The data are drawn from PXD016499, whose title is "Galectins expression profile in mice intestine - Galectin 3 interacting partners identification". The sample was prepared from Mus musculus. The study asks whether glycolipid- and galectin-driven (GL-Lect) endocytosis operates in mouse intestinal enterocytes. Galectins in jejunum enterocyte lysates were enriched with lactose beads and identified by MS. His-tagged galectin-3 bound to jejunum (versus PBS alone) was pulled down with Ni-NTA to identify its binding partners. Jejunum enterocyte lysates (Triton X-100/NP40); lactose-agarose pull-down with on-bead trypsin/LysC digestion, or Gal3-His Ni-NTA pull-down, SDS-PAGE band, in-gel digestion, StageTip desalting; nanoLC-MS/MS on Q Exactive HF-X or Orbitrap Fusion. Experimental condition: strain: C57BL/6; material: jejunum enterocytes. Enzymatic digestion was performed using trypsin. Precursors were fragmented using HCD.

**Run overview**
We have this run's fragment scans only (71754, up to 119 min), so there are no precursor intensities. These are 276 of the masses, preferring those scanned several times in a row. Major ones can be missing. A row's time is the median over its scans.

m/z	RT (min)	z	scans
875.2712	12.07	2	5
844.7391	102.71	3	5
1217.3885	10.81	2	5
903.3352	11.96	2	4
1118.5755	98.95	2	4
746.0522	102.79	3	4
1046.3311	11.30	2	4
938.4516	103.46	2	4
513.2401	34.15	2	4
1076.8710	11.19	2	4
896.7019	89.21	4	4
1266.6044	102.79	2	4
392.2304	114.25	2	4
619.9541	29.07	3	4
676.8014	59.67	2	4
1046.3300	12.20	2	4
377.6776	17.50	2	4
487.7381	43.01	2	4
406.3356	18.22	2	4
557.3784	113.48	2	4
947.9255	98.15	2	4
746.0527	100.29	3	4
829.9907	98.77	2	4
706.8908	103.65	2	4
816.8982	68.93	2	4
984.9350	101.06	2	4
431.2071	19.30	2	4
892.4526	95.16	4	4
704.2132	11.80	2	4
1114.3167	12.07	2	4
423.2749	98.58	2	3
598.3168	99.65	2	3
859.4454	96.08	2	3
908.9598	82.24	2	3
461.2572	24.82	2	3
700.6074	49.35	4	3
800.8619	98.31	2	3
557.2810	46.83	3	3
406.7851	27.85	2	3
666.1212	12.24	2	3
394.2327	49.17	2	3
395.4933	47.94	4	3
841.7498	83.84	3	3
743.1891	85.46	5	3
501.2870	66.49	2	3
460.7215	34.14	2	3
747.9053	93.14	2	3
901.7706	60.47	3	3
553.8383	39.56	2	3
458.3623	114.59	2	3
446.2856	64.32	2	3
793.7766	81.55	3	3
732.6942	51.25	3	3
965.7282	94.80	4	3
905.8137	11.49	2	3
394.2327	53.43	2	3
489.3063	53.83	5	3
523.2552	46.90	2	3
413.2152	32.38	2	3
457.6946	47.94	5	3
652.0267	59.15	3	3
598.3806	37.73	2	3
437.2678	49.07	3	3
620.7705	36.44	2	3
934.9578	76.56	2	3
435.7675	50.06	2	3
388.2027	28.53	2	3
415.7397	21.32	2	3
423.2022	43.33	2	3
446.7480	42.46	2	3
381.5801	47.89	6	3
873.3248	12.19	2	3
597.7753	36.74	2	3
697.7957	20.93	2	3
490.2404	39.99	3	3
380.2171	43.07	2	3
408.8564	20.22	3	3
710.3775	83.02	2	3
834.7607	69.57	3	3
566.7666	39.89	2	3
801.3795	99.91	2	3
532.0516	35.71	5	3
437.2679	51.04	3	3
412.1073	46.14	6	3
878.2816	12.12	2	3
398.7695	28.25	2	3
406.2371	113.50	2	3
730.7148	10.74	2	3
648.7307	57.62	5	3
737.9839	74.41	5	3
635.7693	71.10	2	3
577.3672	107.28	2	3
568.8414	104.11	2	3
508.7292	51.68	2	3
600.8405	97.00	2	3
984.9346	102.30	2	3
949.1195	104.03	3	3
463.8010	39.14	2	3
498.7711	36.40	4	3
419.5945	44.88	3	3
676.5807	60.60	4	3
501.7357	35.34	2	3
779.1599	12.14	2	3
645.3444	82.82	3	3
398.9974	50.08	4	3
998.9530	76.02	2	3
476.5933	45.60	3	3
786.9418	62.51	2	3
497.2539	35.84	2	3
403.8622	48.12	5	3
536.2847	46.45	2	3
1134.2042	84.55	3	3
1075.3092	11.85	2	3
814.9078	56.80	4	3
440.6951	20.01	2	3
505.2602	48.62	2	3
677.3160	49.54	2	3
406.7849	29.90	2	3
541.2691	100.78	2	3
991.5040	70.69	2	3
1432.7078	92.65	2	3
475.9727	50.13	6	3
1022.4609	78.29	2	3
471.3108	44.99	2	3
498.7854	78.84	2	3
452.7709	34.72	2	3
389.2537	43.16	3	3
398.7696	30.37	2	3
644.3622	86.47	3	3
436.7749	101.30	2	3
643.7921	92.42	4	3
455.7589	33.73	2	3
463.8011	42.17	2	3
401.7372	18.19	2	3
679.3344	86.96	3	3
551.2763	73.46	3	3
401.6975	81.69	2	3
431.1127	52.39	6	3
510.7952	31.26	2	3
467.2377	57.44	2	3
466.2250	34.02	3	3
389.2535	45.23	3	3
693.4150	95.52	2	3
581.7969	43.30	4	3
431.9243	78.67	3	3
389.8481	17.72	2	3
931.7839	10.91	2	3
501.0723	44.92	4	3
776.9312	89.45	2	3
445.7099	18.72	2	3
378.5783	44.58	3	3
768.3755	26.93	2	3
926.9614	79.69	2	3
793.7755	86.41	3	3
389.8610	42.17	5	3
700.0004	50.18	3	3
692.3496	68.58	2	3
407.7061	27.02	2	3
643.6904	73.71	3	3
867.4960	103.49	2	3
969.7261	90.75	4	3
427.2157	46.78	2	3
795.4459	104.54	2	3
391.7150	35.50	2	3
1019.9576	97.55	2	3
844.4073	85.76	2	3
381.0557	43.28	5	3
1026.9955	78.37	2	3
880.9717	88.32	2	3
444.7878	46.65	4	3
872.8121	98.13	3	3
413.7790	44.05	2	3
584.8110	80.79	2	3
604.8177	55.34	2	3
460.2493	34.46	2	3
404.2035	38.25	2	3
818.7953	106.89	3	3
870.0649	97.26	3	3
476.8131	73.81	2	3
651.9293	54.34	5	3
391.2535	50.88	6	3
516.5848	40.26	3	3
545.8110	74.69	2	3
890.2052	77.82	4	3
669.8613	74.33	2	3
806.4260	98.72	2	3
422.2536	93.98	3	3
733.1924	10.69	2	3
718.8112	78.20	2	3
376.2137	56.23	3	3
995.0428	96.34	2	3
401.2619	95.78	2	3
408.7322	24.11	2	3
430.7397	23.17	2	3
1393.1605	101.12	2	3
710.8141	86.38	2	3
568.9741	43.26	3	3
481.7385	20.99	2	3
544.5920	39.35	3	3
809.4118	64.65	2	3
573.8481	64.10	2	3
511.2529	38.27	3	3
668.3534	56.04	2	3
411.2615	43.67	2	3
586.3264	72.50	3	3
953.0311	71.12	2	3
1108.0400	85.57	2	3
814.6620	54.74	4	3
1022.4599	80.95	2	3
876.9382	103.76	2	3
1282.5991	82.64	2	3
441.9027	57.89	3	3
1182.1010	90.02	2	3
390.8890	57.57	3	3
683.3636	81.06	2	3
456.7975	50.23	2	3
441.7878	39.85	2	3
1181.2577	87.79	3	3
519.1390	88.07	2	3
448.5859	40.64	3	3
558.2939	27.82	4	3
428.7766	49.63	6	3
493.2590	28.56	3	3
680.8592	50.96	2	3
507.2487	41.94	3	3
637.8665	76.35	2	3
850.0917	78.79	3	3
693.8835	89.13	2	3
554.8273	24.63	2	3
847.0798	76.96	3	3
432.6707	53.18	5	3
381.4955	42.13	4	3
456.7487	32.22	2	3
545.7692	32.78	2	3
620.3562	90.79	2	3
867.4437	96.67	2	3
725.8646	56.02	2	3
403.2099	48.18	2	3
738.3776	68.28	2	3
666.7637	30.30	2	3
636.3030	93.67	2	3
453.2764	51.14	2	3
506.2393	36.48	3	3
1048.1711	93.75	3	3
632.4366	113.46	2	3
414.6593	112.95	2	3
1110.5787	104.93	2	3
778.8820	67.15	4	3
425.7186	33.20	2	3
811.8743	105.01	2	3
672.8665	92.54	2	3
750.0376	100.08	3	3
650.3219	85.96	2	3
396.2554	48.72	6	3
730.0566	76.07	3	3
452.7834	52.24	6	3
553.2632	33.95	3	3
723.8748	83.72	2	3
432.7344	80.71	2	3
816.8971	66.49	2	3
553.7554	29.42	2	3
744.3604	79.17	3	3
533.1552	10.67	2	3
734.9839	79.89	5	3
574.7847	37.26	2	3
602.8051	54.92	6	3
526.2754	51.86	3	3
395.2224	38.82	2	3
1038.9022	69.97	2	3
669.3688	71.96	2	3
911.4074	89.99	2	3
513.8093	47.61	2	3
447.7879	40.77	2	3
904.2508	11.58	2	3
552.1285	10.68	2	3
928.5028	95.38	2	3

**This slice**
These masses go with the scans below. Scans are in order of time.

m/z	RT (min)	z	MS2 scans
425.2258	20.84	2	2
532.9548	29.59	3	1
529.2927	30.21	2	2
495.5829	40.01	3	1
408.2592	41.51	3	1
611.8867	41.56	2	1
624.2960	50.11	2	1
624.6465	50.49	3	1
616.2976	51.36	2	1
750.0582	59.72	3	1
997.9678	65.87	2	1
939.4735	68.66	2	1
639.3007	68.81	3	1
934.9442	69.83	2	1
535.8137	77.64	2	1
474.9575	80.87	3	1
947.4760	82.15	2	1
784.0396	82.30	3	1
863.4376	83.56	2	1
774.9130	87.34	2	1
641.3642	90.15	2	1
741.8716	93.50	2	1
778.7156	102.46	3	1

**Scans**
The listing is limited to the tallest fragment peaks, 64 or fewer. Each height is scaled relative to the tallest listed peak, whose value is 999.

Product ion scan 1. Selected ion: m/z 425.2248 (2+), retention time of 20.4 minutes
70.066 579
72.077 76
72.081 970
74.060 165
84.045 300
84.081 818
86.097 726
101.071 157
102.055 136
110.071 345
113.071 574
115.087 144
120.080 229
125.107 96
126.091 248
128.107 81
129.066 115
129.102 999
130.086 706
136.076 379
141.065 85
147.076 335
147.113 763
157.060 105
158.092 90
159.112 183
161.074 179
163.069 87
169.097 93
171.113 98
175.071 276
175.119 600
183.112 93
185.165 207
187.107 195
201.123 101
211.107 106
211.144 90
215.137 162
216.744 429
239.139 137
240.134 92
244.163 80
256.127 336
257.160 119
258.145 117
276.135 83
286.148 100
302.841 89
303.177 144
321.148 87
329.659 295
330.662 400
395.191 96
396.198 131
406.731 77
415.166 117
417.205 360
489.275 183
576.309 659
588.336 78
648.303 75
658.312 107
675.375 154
Putative peptide: SSVSSVGAR (99%)
Fragment annotation:
- y1+, 175.119
- y3+, 303.177
- y5+, 489.275
- y6+, 576.309
- y7+, 675.375
- b2+, 175.071
- y1-NH3+, 158.092
- y3-NH3+, 286.148
- b2-H2O+, 157.060
- b3-H2O+, 256.127
- a2+, 147.076
- imm V, 72.081

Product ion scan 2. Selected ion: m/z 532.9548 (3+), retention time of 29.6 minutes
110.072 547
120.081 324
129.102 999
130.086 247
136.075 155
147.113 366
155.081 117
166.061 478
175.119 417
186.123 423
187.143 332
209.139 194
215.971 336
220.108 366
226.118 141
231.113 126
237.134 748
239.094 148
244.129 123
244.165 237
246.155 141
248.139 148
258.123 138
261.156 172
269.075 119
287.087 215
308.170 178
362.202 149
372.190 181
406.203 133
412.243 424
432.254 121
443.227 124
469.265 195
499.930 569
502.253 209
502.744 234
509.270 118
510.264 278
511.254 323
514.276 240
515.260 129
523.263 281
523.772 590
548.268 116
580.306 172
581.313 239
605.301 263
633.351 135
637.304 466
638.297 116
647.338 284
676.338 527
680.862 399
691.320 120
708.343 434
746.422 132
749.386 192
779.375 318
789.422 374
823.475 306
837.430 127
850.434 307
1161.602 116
Putative peptide: VHAQGPGLKEAFTNK (99%)
Fragment annotation:
- y1+, 147.113
- y2+, 261.156
- y3+, 362.202
- y4+, 509.270
- y5+, 580.306
- y7+, 837.430
- y11++, 581.313
- y13++, 680.862
- y14++, 749.386
- y14+++, 499.930
- b2+, 237.134
- b3+, 308.170
- y1-H2O+, 129.102
- y1-NH3+, 130.086
- y2-NH3+, 244.129
- b8-NH3++, 372.190
- a2+, 209.139
- imm H, 110.072
- imm F, 120.081

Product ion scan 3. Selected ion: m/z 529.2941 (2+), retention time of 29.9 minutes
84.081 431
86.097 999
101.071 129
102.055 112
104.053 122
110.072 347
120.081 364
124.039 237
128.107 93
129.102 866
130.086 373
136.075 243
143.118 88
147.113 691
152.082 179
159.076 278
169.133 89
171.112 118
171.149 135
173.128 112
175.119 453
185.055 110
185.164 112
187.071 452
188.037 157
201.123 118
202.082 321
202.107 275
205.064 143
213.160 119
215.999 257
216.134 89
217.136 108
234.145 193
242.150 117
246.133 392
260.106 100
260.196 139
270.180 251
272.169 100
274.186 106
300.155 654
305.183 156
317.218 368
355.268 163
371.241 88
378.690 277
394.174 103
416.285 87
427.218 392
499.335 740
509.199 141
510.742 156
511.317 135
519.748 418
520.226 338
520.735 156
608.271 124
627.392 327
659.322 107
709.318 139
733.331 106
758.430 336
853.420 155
Putative peptide: DALMQPVRK (99%)
Fragment annotation:
- y1+, 147.113
- y4+, 499.335
- y5+, 627.392
- y6+, 758.430
- b2+, 187.071
- b3+, 300.155
- y1-H2O+, 129.102
- y1-NH3+, 130.086
- a2+, 159.076
- imm K-NH3, 84.081
- imm L/I, 86.097
- imm Q, 101.071
- imm M, 104.053

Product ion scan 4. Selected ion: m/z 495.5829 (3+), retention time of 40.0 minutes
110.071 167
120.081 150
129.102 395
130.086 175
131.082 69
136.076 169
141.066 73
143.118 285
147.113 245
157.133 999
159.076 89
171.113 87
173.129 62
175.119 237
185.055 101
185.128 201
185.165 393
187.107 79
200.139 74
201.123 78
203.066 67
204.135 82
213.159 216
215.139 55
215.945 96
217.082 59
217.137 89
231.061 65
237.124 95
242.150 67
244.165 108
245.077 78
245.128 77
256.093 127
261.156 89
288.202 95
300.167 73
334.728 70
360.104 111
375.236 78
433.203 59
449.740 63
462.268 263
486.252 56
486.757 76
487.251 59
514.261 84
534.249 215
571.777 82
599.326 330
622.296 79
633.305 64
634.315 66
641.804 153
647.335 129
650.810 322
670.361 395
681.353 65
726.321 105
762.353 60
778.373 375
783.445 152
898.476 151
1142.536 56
Putative peptide: AIGTDEDLAHSSIR (99%)
Fragment annotation:
- y1+, 175.119
- y2+, 288.202
- y3+, 375.236
- y4+, 462.268
- y5+, 599.326
- y5++, 300.167
- y6+, 670.361
- y7+, 783.445
- y8+, 898.476
- y8++, 449.740
- y9++, 514.261
- y10+, 1142.536
- y10++, 571.777
- y11++, 622.296
- y12++, 650.810
- b2+, 185.128
- b3+, 242.150
- y12-H2O++, 641.804
- a2+, 157.133
- internal GT-CO, 131.082
- internal GT-H2O, 141.066
- internal IG-CO, 143.118
- internal GT, 159.076
- internal IG, 171.113
- internal SI-CO, 173.129
- internal SI, 201.123
- internal TD, 217.082
- internal DE, 245.077
- internal DED, 360.104
- imm H, 110.071

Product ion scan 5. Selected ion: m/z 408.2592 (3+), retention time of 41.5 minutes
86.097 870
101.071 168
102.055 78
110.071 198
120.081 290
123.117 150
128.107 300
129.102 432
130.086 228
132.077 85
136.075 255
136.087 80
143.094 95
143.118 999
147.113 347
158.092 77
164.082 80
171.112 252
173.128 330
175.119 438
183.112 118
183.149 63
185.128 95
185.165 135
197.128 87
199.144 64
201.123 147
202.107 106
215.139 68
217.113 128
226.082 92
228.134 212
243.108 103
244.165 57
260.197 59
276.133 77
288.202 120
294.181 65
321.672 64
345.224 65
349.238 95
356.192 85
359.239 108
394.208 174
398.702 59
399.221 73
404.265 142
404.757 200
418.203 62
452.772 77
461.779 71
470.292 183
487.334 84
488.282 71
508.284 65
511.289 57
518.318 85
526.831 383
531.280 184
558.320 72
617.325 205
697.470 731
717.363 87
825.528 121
Putative peptide: AVLNQPLKAIR (99%)
Fragment annotation:
- y1+, 175.119
- y2+, 288.202
- y3+, 359.239
- y4+, 487.334
- y6+, 697.470
- y6++, 349.238
- y7+, 825.528
- y8++, 470.292
- y9++, 526.831
- b2+, 171.112
- y1-NH3+, 158.092
- y7-NH3++, 404.757
- y8-NH3++, 461.779
- y9-NH3++, 518.318
- b5-H2O+, 508.284
- a2+, 143.118
- internal AI, 185.128
- internal LN, 228.134
- internal NQ, 243.108
- internal LNQ, 356.192
- imm L/I, 86.097
- imm Q, 101.071

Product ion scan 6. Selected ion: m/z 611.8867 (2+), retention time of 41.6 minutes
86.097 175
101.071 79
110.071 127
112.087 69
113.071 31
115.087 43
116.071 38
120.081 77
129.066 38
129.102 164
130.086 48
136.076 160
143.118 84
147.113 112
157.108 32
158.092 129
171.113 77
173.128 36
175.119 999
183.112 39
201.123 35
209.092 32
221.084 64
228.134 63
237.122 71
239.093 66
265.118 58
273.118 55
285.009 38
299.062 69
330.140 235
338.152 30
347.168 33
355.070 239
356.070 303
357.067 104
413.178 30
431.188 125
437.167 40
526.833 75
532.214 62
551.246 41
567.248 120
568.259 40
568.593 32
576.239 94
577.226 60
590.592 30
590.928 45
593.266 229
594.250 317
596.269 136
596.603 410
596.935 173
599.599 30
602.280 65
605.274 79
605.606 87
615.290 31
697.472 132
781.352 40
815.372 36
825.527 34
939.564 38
Same neutral mass as scan 5, at another charge and at about the same time. The peaks in common include that scan's b2+, y1+, y6+, y7+ and y9++.
Putative peptide: AVLNQPLKAIR (98%)
Fragment annotation:
- y1+, 175.119
- y6+, 697.472
- y7+, 825.527
- y8+, 939.564
- y9++, 526.833
- b2+, 171.113
- y1-H2O+, 157.108
- y1-NH3+, 158.092
- a2+, 143.118
- imm L/I, 86.097
- imm Q, 101.071
- imm R-NH3, 112.087

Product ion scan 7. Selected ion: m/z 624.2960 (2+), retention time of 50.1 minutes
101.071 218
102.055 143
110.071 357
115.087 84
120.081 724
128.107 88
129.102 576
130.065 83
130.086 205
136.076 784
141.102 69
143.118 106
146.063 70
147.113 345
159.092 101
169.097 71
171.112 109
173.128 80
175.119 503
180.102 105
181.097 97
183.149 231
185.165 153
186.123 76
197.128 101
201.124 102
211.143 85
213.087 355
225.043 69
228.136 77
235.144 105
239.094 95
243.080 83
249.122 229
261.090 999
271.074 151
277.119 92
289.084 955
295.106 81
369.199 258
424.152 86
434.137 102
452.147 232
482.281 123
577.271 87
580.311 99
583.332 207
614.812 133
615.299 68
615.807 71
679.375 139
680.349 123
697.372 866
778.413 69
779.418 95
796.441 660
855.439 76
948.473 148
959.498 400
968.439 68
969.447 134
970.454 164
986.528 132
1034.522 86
Putative peptide: (+26)-DM(ox)YVNTIGHR (80%)
Fragment annotation:
- y1+, 175.119
- y3+, 369.199
- y4+, 482.281
- y5+, 583.332
- y6+, 697.372
- y7+, 796.441
- y8+, 959.498
- b2+, 289.084
- b3+, 452.147
- y6-NH3+, 680.349
- y7-NH3+, 779.418
- b2-H2O+, 271.074
- b3-H2O+, 434.137
- a2+, 261.090
- a3+, 424.152
- internal IG-CO, 143.118
- internal IG, 171.112
- imm H, 110.071
- imm Y, 136.076

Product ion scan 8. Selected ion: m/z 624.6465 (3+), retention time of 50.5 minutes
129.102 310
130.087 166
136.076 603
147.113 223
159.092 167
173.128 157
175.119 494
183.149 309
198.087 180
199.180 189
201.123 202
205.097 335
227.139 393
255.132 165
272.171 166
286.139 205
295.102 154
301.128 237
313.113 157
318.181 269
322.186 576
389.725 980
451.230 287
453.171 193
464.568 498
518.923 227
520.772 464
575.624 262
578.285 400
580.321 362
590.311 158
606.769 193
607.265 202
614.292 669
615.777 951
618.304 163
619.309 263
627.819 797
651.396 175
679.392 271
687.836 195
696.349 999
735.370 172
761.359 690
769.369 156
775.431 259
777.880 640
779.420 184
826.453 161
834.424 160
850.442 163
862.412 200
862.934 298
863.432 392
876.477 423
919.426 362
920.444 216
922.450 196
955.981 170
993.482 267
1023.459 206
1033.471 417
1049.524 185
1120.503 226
Putative peptide: FGLYHVDFDHVNRPR (99%)
Fragment annotation:
- y1+, 175.119
- y2+, 272.171
- y6++, 389.725
- y8++, 520.772
- y9++, 578.285
- y10++, 627.819
- y11++, 696.349
- y12++, 777.880
- y12+++, 518.923
- y13++, 834.424
- y14++, 862.934
- y14+++, 575.624
- b2+, 205.097
- b3+, 318.181
- b5+, 618.304
- y10-NH3++, 619.309
- y11-NH3++, 687.836
- y12-NH3++, 769.369
- a5+, 590.311
- imm Y, 136.076
- y14++ 13C, 863.432

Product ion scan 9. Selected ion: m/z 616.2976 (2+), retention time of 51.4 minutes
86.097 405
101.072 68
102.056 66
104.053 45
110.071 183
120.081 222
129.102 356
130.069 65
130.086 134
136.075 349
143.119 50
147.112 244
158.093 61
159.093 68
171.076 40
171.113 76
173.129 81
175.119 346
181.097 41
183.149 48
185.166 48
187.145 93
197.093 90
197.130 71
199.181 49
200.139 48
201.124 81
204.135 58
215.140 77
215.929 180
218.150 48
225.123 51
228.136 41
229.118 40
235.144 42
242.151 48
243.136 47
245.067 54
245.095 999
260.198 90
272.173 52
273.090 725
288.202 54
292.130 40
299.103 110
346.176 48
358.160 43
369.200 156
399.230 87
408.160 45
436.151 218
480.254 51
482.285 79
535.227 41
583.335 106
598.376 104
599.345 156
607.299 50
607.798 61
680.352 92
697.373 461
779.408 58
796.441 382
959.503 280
Putative peptide: (+26)-DMYVNTIGHR (85%)
Fragment annotation:
- y1+, 175.119
- y3+, 369.200
- y4+, 482.285
- y5+, 583.335
- y6+, 697.373
- y7+, 796.441
- y8+, 959.503
- y8++, 480.254
- b2+, 273.090
- b3+, 436.151
- b4+, 535.227
- y1-NH3+, 158.093
- y6-NH3+, 680.352
- y7-NH3+, 779.408
- a2+, 245.095
- a3+, 408.160
- precursor-H2O++, 607.299
- internal IG-CO, 143.119
- internal IG, 171.113
- internal TI-CO, 187.145
- internal TI-H2O, 197.130
- internal TI, 215.140
- imm L/I, 86.097
- imm M, 104.053
- imm H, 110.071
- imm Y, 136.075
- precursor-H2O++ 13C, 607.798

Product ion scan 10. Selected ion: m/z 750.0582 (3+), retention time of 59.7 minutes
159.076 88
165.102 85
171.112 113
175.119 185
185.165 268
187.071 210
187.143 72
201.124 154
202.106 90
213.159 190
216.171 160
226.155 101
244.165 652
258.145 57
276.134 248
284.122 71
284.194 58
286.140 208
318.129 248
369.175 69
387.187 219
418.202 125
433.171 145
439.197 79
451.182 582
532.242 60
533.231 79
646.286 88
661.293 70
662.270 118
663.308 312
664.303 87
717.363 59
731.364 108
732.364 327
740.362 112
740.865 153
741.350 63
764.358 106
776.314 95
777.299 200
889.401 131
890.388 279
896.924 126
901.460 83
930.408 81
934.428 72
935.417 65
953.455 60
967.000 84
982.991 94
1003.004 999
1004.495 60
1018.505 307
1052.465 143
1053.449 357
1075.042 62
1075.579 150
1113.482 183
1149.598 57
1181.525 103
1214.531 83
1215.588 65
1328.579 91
Putative peptide: VLAYFRPIDEEDATLRDPK (90%)
Fragment annotation:
- y2+, 244.165
- y4++, 258.145
- y15++, 901.460
- y16++, 982.991
- y17++, 1018.505
- y18++, 1075.042
- b2+, 213.159
- b3+, 284.194
- b9+, 1075.579
- b17++, 1003.004
- y2-H2O+, 226.155
- y13-H2O++, 740.865
- y13-NH3++, 741.350
- a2+, 185.165

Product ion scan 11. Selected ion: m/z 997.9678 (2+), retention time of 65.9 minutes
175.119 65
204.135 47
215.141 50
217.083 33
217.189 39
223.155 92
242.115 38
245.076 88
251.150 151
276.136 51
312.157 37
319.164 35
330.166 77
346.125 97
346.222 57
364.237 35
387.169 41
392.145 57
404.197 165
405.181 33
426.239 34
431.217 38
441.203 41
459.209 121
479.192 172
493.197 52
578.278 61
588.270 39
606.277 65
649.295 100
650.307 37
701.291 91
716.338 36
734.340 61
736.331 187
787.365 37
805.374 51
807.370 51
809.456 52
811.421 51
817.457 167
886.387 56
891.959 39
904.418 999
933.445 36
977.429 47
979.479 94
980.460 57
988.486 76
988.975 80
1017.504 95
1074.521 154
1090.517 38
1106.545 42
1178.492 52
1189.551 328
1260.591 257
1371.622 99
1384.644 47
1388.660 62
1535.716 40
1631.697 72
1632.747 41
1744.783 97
Putative peptide: HLLSC(cam)YDSSDPVFLGER (90%)
Fragment annotation:
- y1+, 175.119
- y7+, 817.457
- y10+, 1106.545
- y12+, 1384.644
- y14+, 1631.697
- y15+, 1744.783
- b2+, 251.150
- b3+, 364.237
- b10+, 1178.492
- b3-H2O+, 346.222
- a2+, 223.155
- precursor-H2O++, 988.975

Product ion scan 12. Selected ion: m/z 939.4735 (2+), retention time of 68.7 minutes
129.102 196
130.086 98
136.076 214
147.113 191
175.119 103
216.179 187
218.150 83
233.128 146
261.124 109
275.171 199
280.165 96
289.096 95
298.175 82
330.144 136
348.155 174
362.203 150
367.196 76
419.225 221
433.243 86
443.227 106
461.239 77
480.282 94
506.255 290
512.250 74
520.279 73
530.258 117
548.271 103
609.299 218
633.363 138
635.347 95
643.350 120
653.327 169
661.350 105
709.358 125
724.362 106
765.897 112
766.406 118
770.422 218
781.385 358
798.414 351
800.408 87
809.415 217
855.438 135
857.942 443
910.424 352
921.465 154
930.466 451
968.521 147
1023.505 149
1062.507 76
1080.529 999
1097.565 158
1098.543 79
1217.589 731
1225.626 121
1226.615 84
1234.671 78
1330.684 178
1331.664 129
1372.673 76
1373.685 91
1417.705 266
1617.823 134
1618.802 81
Putative peptide: YPSLSLHGIEGAFSGSGAK (99%)
Fragment annotation:
- y1+, 147.113
- y2+, 218.150
- y3+, 275.171
- y4+, 362.203
- y5+, 419.225
- y6+, 506.255
- y7+, 653.327
- y8+, 724.362
- y9+, 781.385
- y10+, 910.424
- y11+, 1023.505
- y12+, 1080.529
- y13+, 1217.589
- y13++, 609.299
- y14+, 1330.684
- y15+, 1417.705
- y15++, 709.358
- y16++, 765.897
- y17+, 1617.823
- y17++, 809.415
- y18++, 857.942
- b2+, 261.124
- b3+, 348.155
- b4+, 461.239
- b5+, 548.271
- b6+, 661.350
- b7+, 798.414
- b8+, 855.438
- b9+, 968.521
- b10+, 1097.565
- b12+, 1225.626
- y1-H2O+, 129.102
- y1-NH3+, 130.086
- y17-H2O++, 800.408
- b3-H2O+, 330.144
- b4-H2O+, 443.227
- b5-H2O+, 530.258
- b6-H2O+, 643.350
- a2+, 233.128
- a4+, 433.243
- a5+, 520.279
- a6+, 633.363
- a7+, 770.422
- precursor-H2O++, 930.466
- internal PSL-H2O, 280.165
- internal PSL, 298.175
- internal PSLSLH, 635.347
- imm Y, 136.076

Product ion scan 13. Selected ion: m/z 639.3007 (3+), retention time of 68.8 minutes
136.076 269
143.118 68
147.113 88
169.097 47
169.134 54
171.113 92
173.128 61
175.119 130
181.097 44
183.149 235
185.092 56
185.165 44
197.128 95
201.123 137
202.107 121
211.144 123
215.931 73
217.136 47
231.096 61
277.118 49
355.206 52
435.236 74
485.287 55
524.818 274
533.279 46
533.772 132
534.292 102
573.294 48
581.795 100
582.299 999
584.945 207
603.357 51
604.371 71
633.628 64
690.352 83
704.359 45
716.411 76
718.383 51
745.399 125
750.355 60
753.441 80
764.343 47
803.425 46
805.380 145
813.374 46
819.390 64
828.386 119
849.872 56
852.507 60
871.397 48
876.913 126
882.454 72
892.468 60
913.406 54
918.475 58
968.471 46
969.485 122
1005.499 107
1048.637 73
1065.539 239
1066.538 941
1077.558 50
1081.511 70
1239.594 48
Putative peptide: YPSLSLHGIEGAFSGSGAK plus a calcium ion in place of two protons (+37.947 Da), site not determined (40%)
Fragment annotation:
- y1+, 147.113
- y17++, 828.386
- y18++, 876.913
- y18+++, 584.945
- b17++, 849.872
- y2-NH3+, 201.123
- y9-NH3+, 764.343
- y17-H2O++, 819.390
- precursor-NH3+++, 633.628
- imm Y, 136.076

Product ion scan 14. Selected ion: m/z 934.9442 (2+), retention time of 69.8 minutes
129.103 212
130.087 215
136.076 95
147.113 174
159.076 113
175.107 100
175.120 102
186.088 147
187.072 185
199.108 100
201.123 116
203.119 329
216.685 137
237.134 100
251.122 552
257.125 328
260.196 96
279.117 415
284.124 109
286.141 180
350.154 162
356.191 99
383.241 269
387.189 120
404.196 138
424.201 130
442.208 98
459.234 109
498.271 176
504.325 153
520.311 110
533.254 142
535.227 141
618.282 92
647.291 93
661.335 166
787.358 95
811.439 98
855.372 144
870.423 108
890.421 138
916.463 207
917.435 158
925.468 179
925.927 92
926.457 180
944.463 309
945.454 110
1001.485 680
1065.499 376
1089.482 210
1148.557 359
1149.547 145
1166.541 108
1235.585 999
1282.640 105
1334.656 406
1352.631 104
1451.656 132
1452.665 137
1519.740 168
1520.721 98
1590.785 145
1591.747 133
Putative peptide: FMAGQVSFGPWYDHVK (99%)
Fragment annotation:
- y1+, 147.113
- y3+, 383.241
- y4+, 498.271
- y5+, 661.335
- y7+, 944.463
- y8+, 1001.485
- y9+, 1148.557
- y10+, 1235.585
- y11+, 1334.656
- y13+, 1519.740
- y14+, 1590.785
- b2+, 279.117
- b3+, 350.154
- y1-H2O+, 129.103
- y1-NH3+, 130.087
- y7-H2O+, 926.457
- a2+, 251.122
- internal GQ, 186.088
- internal HV, 237.134
- internal AGQ, 257.125
- internal AGQV, 356.191
- imm Y, 136.076

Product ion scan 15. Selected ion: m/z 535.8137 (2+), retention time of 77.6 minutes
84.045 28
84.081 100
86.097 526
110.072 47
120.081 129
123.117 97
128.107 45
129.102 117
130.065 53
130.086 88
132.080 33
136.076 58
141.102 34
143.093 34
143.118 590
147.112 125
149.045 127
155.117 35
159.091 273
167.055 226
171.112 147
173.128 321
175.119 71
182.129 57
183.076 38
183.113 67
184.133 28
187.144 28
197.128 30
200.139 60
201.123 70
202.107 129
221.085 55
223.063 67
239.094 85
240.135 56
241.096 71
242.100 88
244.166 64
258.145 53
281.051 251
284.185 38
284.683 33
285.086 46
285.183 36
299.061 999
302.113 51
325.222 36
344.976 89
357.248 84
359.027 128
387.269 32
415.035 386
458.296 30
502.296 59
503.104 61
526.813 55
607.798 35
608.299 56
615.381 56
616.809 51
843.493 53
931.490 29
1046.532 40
Putative peptide: QVDLIDLVR (90%)
Fragment annotation:
- y1+, 175.119
- y3+, 387.269
- y4+, 502.296
- y5+, 615.381
- y7+, 843.493
- a2+, 200.139
- precursor-H2O++, 526.813
- imm Q-NH3, 84.045
- imm L/I, 86.097

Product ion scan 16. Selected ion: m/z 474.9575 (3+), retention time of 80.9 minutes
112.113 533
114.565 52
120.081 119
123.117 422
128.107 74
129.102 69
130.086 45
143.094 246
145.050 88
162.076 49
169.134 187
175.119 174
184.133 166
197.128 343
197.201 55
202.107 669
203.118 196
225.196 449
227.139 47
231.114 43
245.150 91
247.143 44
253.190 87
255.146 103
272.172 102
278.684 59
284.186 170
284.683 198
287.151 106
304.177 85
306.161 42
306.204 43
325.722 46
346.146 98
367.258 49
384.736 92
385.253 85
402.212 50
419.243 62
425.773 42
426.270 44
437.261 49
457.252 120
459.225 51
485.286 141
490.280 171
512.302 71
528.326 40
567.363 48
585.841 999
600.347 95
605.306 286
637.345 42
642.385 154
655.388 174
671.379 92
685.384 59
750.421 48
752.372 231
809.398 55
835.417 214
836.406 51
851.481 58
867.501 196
Putative peptide: (+26)-ILFRPVASQLPR (85%)
Fragment annotation:
- y1+, 175.119
- y2+, 272.172
- y3+, 385.253
- y5+, 600.347
- y6+, 671.379
- y8+, 867.501
- y9++, 512.302
- y10++, 585.841
- y11++, 642.385
- b2+, 253.190
- b4++, 278.684
- y2-NH3+, 255.146
- a1+, 112.113
- a2+, 225.196
- imm F, 120.081

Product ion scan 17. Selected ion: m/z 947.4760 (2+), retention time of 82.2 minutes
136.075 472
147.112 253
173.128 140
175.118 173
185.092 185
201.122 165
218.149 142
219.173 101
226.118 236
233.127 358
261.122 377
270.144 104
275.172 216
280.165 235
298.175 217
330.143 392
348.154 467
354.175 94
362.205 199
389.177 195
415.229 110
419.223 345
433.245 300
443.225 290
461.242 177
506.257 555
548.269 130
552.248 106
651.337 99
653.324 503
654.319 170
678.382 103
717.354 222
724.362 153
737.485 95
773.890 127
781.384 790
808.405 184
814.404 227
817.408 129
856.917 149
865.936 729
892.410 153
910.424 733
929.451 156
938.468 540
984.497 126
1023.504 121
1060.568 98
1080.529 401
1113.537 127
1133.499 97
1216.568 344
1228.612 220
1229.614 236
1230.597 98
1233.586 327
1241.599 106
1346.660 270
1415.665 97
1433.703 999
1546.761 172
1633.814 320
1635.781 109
Compared with scan 12, the neutral mass is about 16.01 Da heavier. Shared peaks include that scan's y5+, y6+, y7+, y8+, y9+, y10+, y11+ and y12+. Moved by the same mass, divided by the ion's charge: that scan's b7+ to 814.404, y13+ to 1233.586, y14+ to 1346.660, y15+ to 1433.703, y15++ to 717.354.
Putative peptide: YPSLSLH(ox)GIEGAFSGSGAK (90%)
Fragment annotation:
- y1+, 147.112
- y2+, 218.149
- y3+, 275.172
- y4+, 362.205
- y5+, 419.223
- y6+, 506.257
- y7+, 653.324
- y8+, 724.362
- y9+, 781.384
- y10+, 910.424
- y11+, 1023.504
- y12+, 1080.529
- y13+, 1233.586
- y14+, 1346.660
- y15+, 1433.703
- y15++, 717.354
- y16+, 1546.761
- y16++, 773.890
- y17+, 1633.814
- y17++, 817.408
- y18++, 865.936
- b2+, 261.122
- b3+, 348.154
- b4+, 461.242
- b5+, 548.269
- b7+, 814.404
- b9+, 984.497
- b10+, 1113.537
- b12+, 1241.599
- y2-NH3+, 201.122
- y10-H2O+, 892.410
- y13-NH3+, 1216.568
- y15-H2O+, 1415.665
- y17-H2O++, 808.405
- y18-H2O++, 856.917
- b3-H2O+, 330.143
- b4-H2O+, 443.225
- a2+, 233.127
- a4+, 433.245
- precursor-H2O++, 938.468
- internal PS, 185.092
- internal PSL-H2O, 280.165
- internal PSL, 298.175
- internal SLH(ox), 354.175
- imm Y, 136.075

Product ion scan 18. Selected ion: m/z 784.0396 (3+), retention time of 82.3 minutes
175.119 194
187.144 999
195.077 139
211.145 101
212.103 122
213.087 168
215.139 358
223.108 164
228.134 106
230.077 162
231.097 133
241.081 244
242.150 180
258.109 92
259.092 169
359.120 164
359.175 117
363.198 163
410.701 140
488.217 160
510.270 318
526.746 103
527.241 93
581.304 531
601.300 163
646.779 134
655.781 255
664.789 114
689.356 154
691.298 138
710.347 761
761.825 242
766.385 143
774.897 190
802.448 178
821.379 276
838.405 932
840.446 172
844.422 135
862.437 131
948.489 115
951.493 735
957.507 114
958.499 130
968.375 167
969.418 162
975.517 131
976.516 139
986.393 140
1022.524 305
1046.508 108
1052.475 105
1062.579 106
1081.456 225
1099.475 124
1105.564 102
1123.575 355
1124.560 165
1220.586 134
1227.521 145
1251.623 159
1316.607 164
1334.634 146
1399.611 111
Putative peptide: (ac)-ESPYDHQSLQTALQEAFTSR (60%)
Fragment annotation:
- y1+, 175.119
- y3+, 363.198
- y4+, 510.270
- y5+, 581.304
- y6+, 710.347
- y7+, 838.405
- y8+, 951.493
- y9+, 1022.524
- y10+, 1123.575
- y11+, 1251.623
- y18++, 1046.508
- b2+, 259.092
- b8+, 986.393
- b9+, 1099.475
- b10+, 1227.521
- b11++, 664.789
- b12+, 1399.611
- y7-NH3+, 821.379
- y7-H2O++, 410.701
- y10-H2O+, 1105.564
- b2-H2O+, 241.081
- b8-H2O+, 968.375
- b9-H2O+, 1081.456
- b11-H2O++, 655.781
- b12-H2O++, 691.298
- a2+, 231.097
- internal LQ, 242.150
- internal QE, 258.109

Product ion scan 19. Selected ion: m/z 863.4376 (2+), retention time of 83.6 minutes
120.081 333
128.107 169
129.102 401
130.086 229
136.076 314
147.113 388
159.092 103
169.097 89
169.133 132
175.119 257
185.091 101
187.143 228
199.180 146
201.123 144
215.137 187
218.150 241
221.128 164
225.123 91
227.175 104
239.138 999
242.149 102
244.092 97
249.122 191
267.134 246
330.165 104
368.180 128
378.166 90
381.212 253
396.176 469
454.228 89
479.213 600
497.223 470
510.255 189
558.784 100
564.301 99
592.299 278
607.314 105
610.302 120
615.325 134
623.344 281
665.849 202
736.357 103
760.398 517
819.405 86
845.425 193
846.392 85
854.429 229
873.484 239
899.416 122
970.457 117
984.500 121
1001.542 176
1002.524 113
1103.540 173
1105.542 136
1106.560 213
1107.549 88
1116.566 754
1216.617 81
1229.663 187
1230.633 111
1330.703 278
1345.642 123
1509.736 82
Putative peptide: unknown

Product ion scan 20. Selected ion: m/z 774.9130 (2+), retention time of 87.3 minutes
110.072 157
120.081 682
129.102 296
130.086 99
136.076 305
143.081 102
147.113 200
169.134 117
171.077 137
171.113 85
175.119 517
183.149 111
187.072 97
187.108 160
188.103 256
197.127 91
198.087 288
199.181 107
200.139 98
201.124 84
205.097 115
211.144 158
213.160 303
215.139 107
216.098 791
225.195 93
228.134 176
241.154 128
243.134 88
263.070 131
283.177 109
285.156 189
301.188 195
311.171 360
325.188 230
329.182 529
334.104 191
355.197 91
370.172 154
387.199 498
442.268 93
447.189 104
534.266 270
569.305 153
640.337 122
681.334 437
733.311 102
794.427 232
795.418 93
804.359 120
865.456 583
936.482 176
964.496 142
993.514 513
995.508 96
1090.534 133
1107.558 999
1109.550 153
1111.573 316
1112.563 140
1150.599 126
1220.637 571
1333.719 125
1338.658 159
Putative peptide: NTLLNGAAIFFPDR (99%)
Fragment annotation:
- y1+, 175.119
- y3+, 387.199
- y4+, 534.266
- y5+, 681.334
- y6+, 794.427
- y7+, 865.456
- y9+, 993.514
- y10+, 1107.558
- y11+, 1220.637
- y12+, 1333.719
- b2+, 216.098
- b3+, 329.182
- b4+, 442.268
- y3-NH3+, 370.172
- y10-NH3+, 1090.534
- b2-H2O+, 198.087
- b3-H2O+, 311.171
- a2+, 188.103
- a3+, 301.188
- internal AA, 143.081
- internal TL-H2O, 197.127
- internal LN-CO, 200.139
- internal TL, 215.139
- internal LN, 228.134
- internal LNG, 285.156
- imm F, 120.081

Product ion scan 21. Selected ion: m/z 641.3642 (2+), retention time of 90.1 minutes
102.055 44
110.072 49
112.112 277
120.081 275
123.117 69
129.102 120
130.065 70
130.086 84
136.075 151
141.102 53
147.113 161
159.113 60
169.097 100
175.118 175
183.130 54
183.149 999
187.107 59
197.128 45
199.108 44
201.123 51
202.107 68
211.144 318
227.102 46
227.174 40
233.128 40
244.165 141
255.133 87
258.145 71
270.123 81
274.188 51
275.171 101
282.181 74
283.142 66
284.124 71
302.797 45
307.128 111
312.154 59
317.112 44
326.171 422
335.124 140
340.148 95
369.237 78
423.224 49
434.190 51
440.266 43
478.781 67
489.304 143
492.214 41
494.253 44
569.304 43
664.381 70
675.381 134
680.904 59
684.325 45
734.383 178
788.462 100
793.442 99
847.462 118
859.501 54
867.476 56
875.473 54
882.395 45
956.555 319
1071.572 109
Putative peptide: (+26)-ALDPALWTIQK (85%)
Fragment annotation:
- y1+, 147.113
- y2+, 275.171
- y4+, 489.304
- y5+, 675.381
- y6+, 788.462
- y7+, 859.501
- y8+, 956.555
- y8++, 478.781
- y9+, 1071.572
- b2+, 211.144
- b3+, 326.171
- b4+, 423.224
- y1-H2O+, 129.102
- y1-NH3+, 130.086
- y2-NH3+, 258.145
- a2+, 183.149
- internal PA-CO, 141.102
- internal PA, 169.097
- internal PAL, 282.181
- internal DPA, 284.124
- internal PALWT, 569.304

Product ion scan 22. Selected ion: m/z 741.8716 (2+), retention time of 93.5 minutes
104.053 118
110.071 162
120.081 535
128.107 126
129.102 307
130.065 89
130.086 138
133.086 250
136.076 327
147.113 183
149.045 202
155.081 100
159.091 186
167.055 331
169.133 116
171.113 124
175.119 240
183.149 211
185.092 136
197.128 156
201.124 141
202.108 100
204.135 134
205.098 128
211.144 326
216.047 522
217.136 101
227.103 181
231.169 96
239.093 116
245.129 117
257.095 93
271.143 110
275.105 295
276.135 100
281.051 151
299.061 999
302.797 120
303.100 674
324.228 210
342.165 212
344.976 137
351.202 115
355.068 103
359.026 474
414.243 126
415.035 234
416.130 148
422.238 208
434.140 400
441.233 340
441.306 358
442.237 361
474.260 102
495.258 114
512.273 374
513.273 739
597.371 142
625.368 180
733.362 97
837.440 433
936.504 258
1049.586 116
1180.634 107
Putative peptide: (+26)-EM(ox)MLVTSGAVAFGK (90%)
Fragment annotation:
- y1+, 147.113
- y2+, 204.135
- y3+, 351.202
- y4+, 422.238
- y9+, 837.440
- y10+, 936.504
- y11+, 1049.586
- y12+, 1180.634
- b2+, 303.100
- b3+, 434.140
- y1-H2O+, 129.102
- y1-NH3+, 130.086
- b3-H2O+, 416.130
- a2+, 275.105
- precursor-NH3++, 733.362
- internal AFG, 276.135
- imm M, 104.053
- imm F, 120.081

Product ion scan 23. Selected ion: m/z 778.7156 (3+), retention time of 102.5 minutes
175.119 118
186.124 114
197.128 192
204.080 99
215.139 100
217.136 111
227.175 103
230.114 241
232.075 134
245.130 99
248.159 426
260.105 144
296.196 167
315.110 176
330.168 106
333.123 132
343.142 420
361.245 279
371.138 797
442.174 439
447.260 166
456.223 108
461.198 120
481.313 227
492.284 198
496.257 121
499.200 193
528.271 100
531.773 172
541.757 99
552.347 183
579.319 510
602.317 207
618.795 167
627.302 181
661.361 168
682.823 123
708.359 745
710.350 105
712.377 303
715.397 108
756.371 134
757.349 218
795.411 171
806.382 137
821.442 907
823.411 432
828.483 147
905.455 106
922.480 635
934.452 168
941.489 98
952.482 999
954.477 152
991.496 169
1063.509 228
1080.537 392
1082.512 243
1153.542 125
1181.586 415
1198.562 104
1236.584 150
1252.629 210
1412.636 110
Putative peptide: C(cam)N(-nh3)LAGKPVVC(cam)ATQMLESMITK (75%)
Fragment annotation:
- y2+, 248.159
- y3+, 361.245
- y4+, 492.284
- y5+, 579.319
- y6+, 708.359
- y7+, 821.442
- y8+, 952.482
- y9+, 1080.537
- y10+, 1181.586
- y11+, 1252.629
- y12+, 1412.636
- y13++, 756.371
- b3+, 371.138
- b4+, 442.174
- b5+, 499.200
- b8+, 823.411
- b9+, 922.480
- b10+, 1082.512
- b10++, 541.757
- b11+, 1153.542
- b14++, 757.349
- y9-NH3+, 1063.509
- y9-H2O++, 531.773
- b8-NH3+, 806.382
- b9-NH3+, 905.455
- b12-H2O+, 1236.584
- b12-H2O++, 618.795
- b13-H2O++, 682.823
- a3+, 343.142
- a8+, 795.411
- internal GK, 186.124
- internal PV, 197.128
- internal C(cam)A-CO, 204.080
- internal IT, 215.139
- internal ML-CO, 217.136
- internal TQ, 230.114
- internal C(cam)A, 232.075
- internal ML, 245.130
- internal VC(cam), 260.105
- internal PVV, 296.196
- internal C(cam)AT-H2O, 315.110
- internal LES, 330.168
- internal C(cam)AT, 333.123

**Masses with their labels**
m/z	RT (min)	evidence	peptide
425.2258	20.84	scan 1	SSVSSVGAR
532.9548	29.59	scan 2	VHAQGPGLKEAFTNK
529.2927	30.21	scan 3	DALMQPVRK
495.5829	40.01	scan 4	AIGTDEDLAHSSIR
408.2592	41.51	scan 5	AVLNQPLKAIR
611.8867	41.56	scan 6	AVLNQPLKAIR
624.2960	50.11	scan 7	(+26)-DM(ox)YVNTIGHR (uncertain)
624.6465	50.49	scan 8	FGLYHVDFDHVNRPR
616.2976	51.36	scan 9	(+26)-DMYVNTIGHR
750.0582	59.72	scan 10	VLAYFRPIDEEDATLRDPK
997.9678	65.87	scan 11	HLLSC(cam)YDSSDPVFLGER
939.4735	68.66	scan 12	YPSLSLHGIEGAFSGSGAK
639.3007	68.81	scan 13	YPSLSLHGIEGAFSGSGAK, carrying a calcium ion in place of two protons (+37.947 Da) at an undetermined site (only a guess)
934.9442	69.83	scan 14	FMAGQVSFGPWYDHVK
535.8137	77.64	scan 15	QVDLIDLVR
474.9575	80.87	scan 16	(+26)-ILFRPVASQLPR
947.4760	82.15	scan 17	YPSLSLH(ox)GIEGAFSGSGAK
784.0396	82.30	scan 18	(ac)-ESPYDHQSLQTALQEAFTSR (uncertain)
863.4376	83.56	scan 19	unassigned
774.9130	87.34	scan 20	NTLLNGAAIFFPDR
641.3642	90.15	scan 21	(+26)-ALDPALWTIQK
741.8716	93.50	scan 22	(+26)-EM(ox)MLVTSGAVAFGK
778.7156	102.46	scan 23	C(cam)N(-nh3)LAGKPVVC(cam)ATQMLESMITK (uncertain)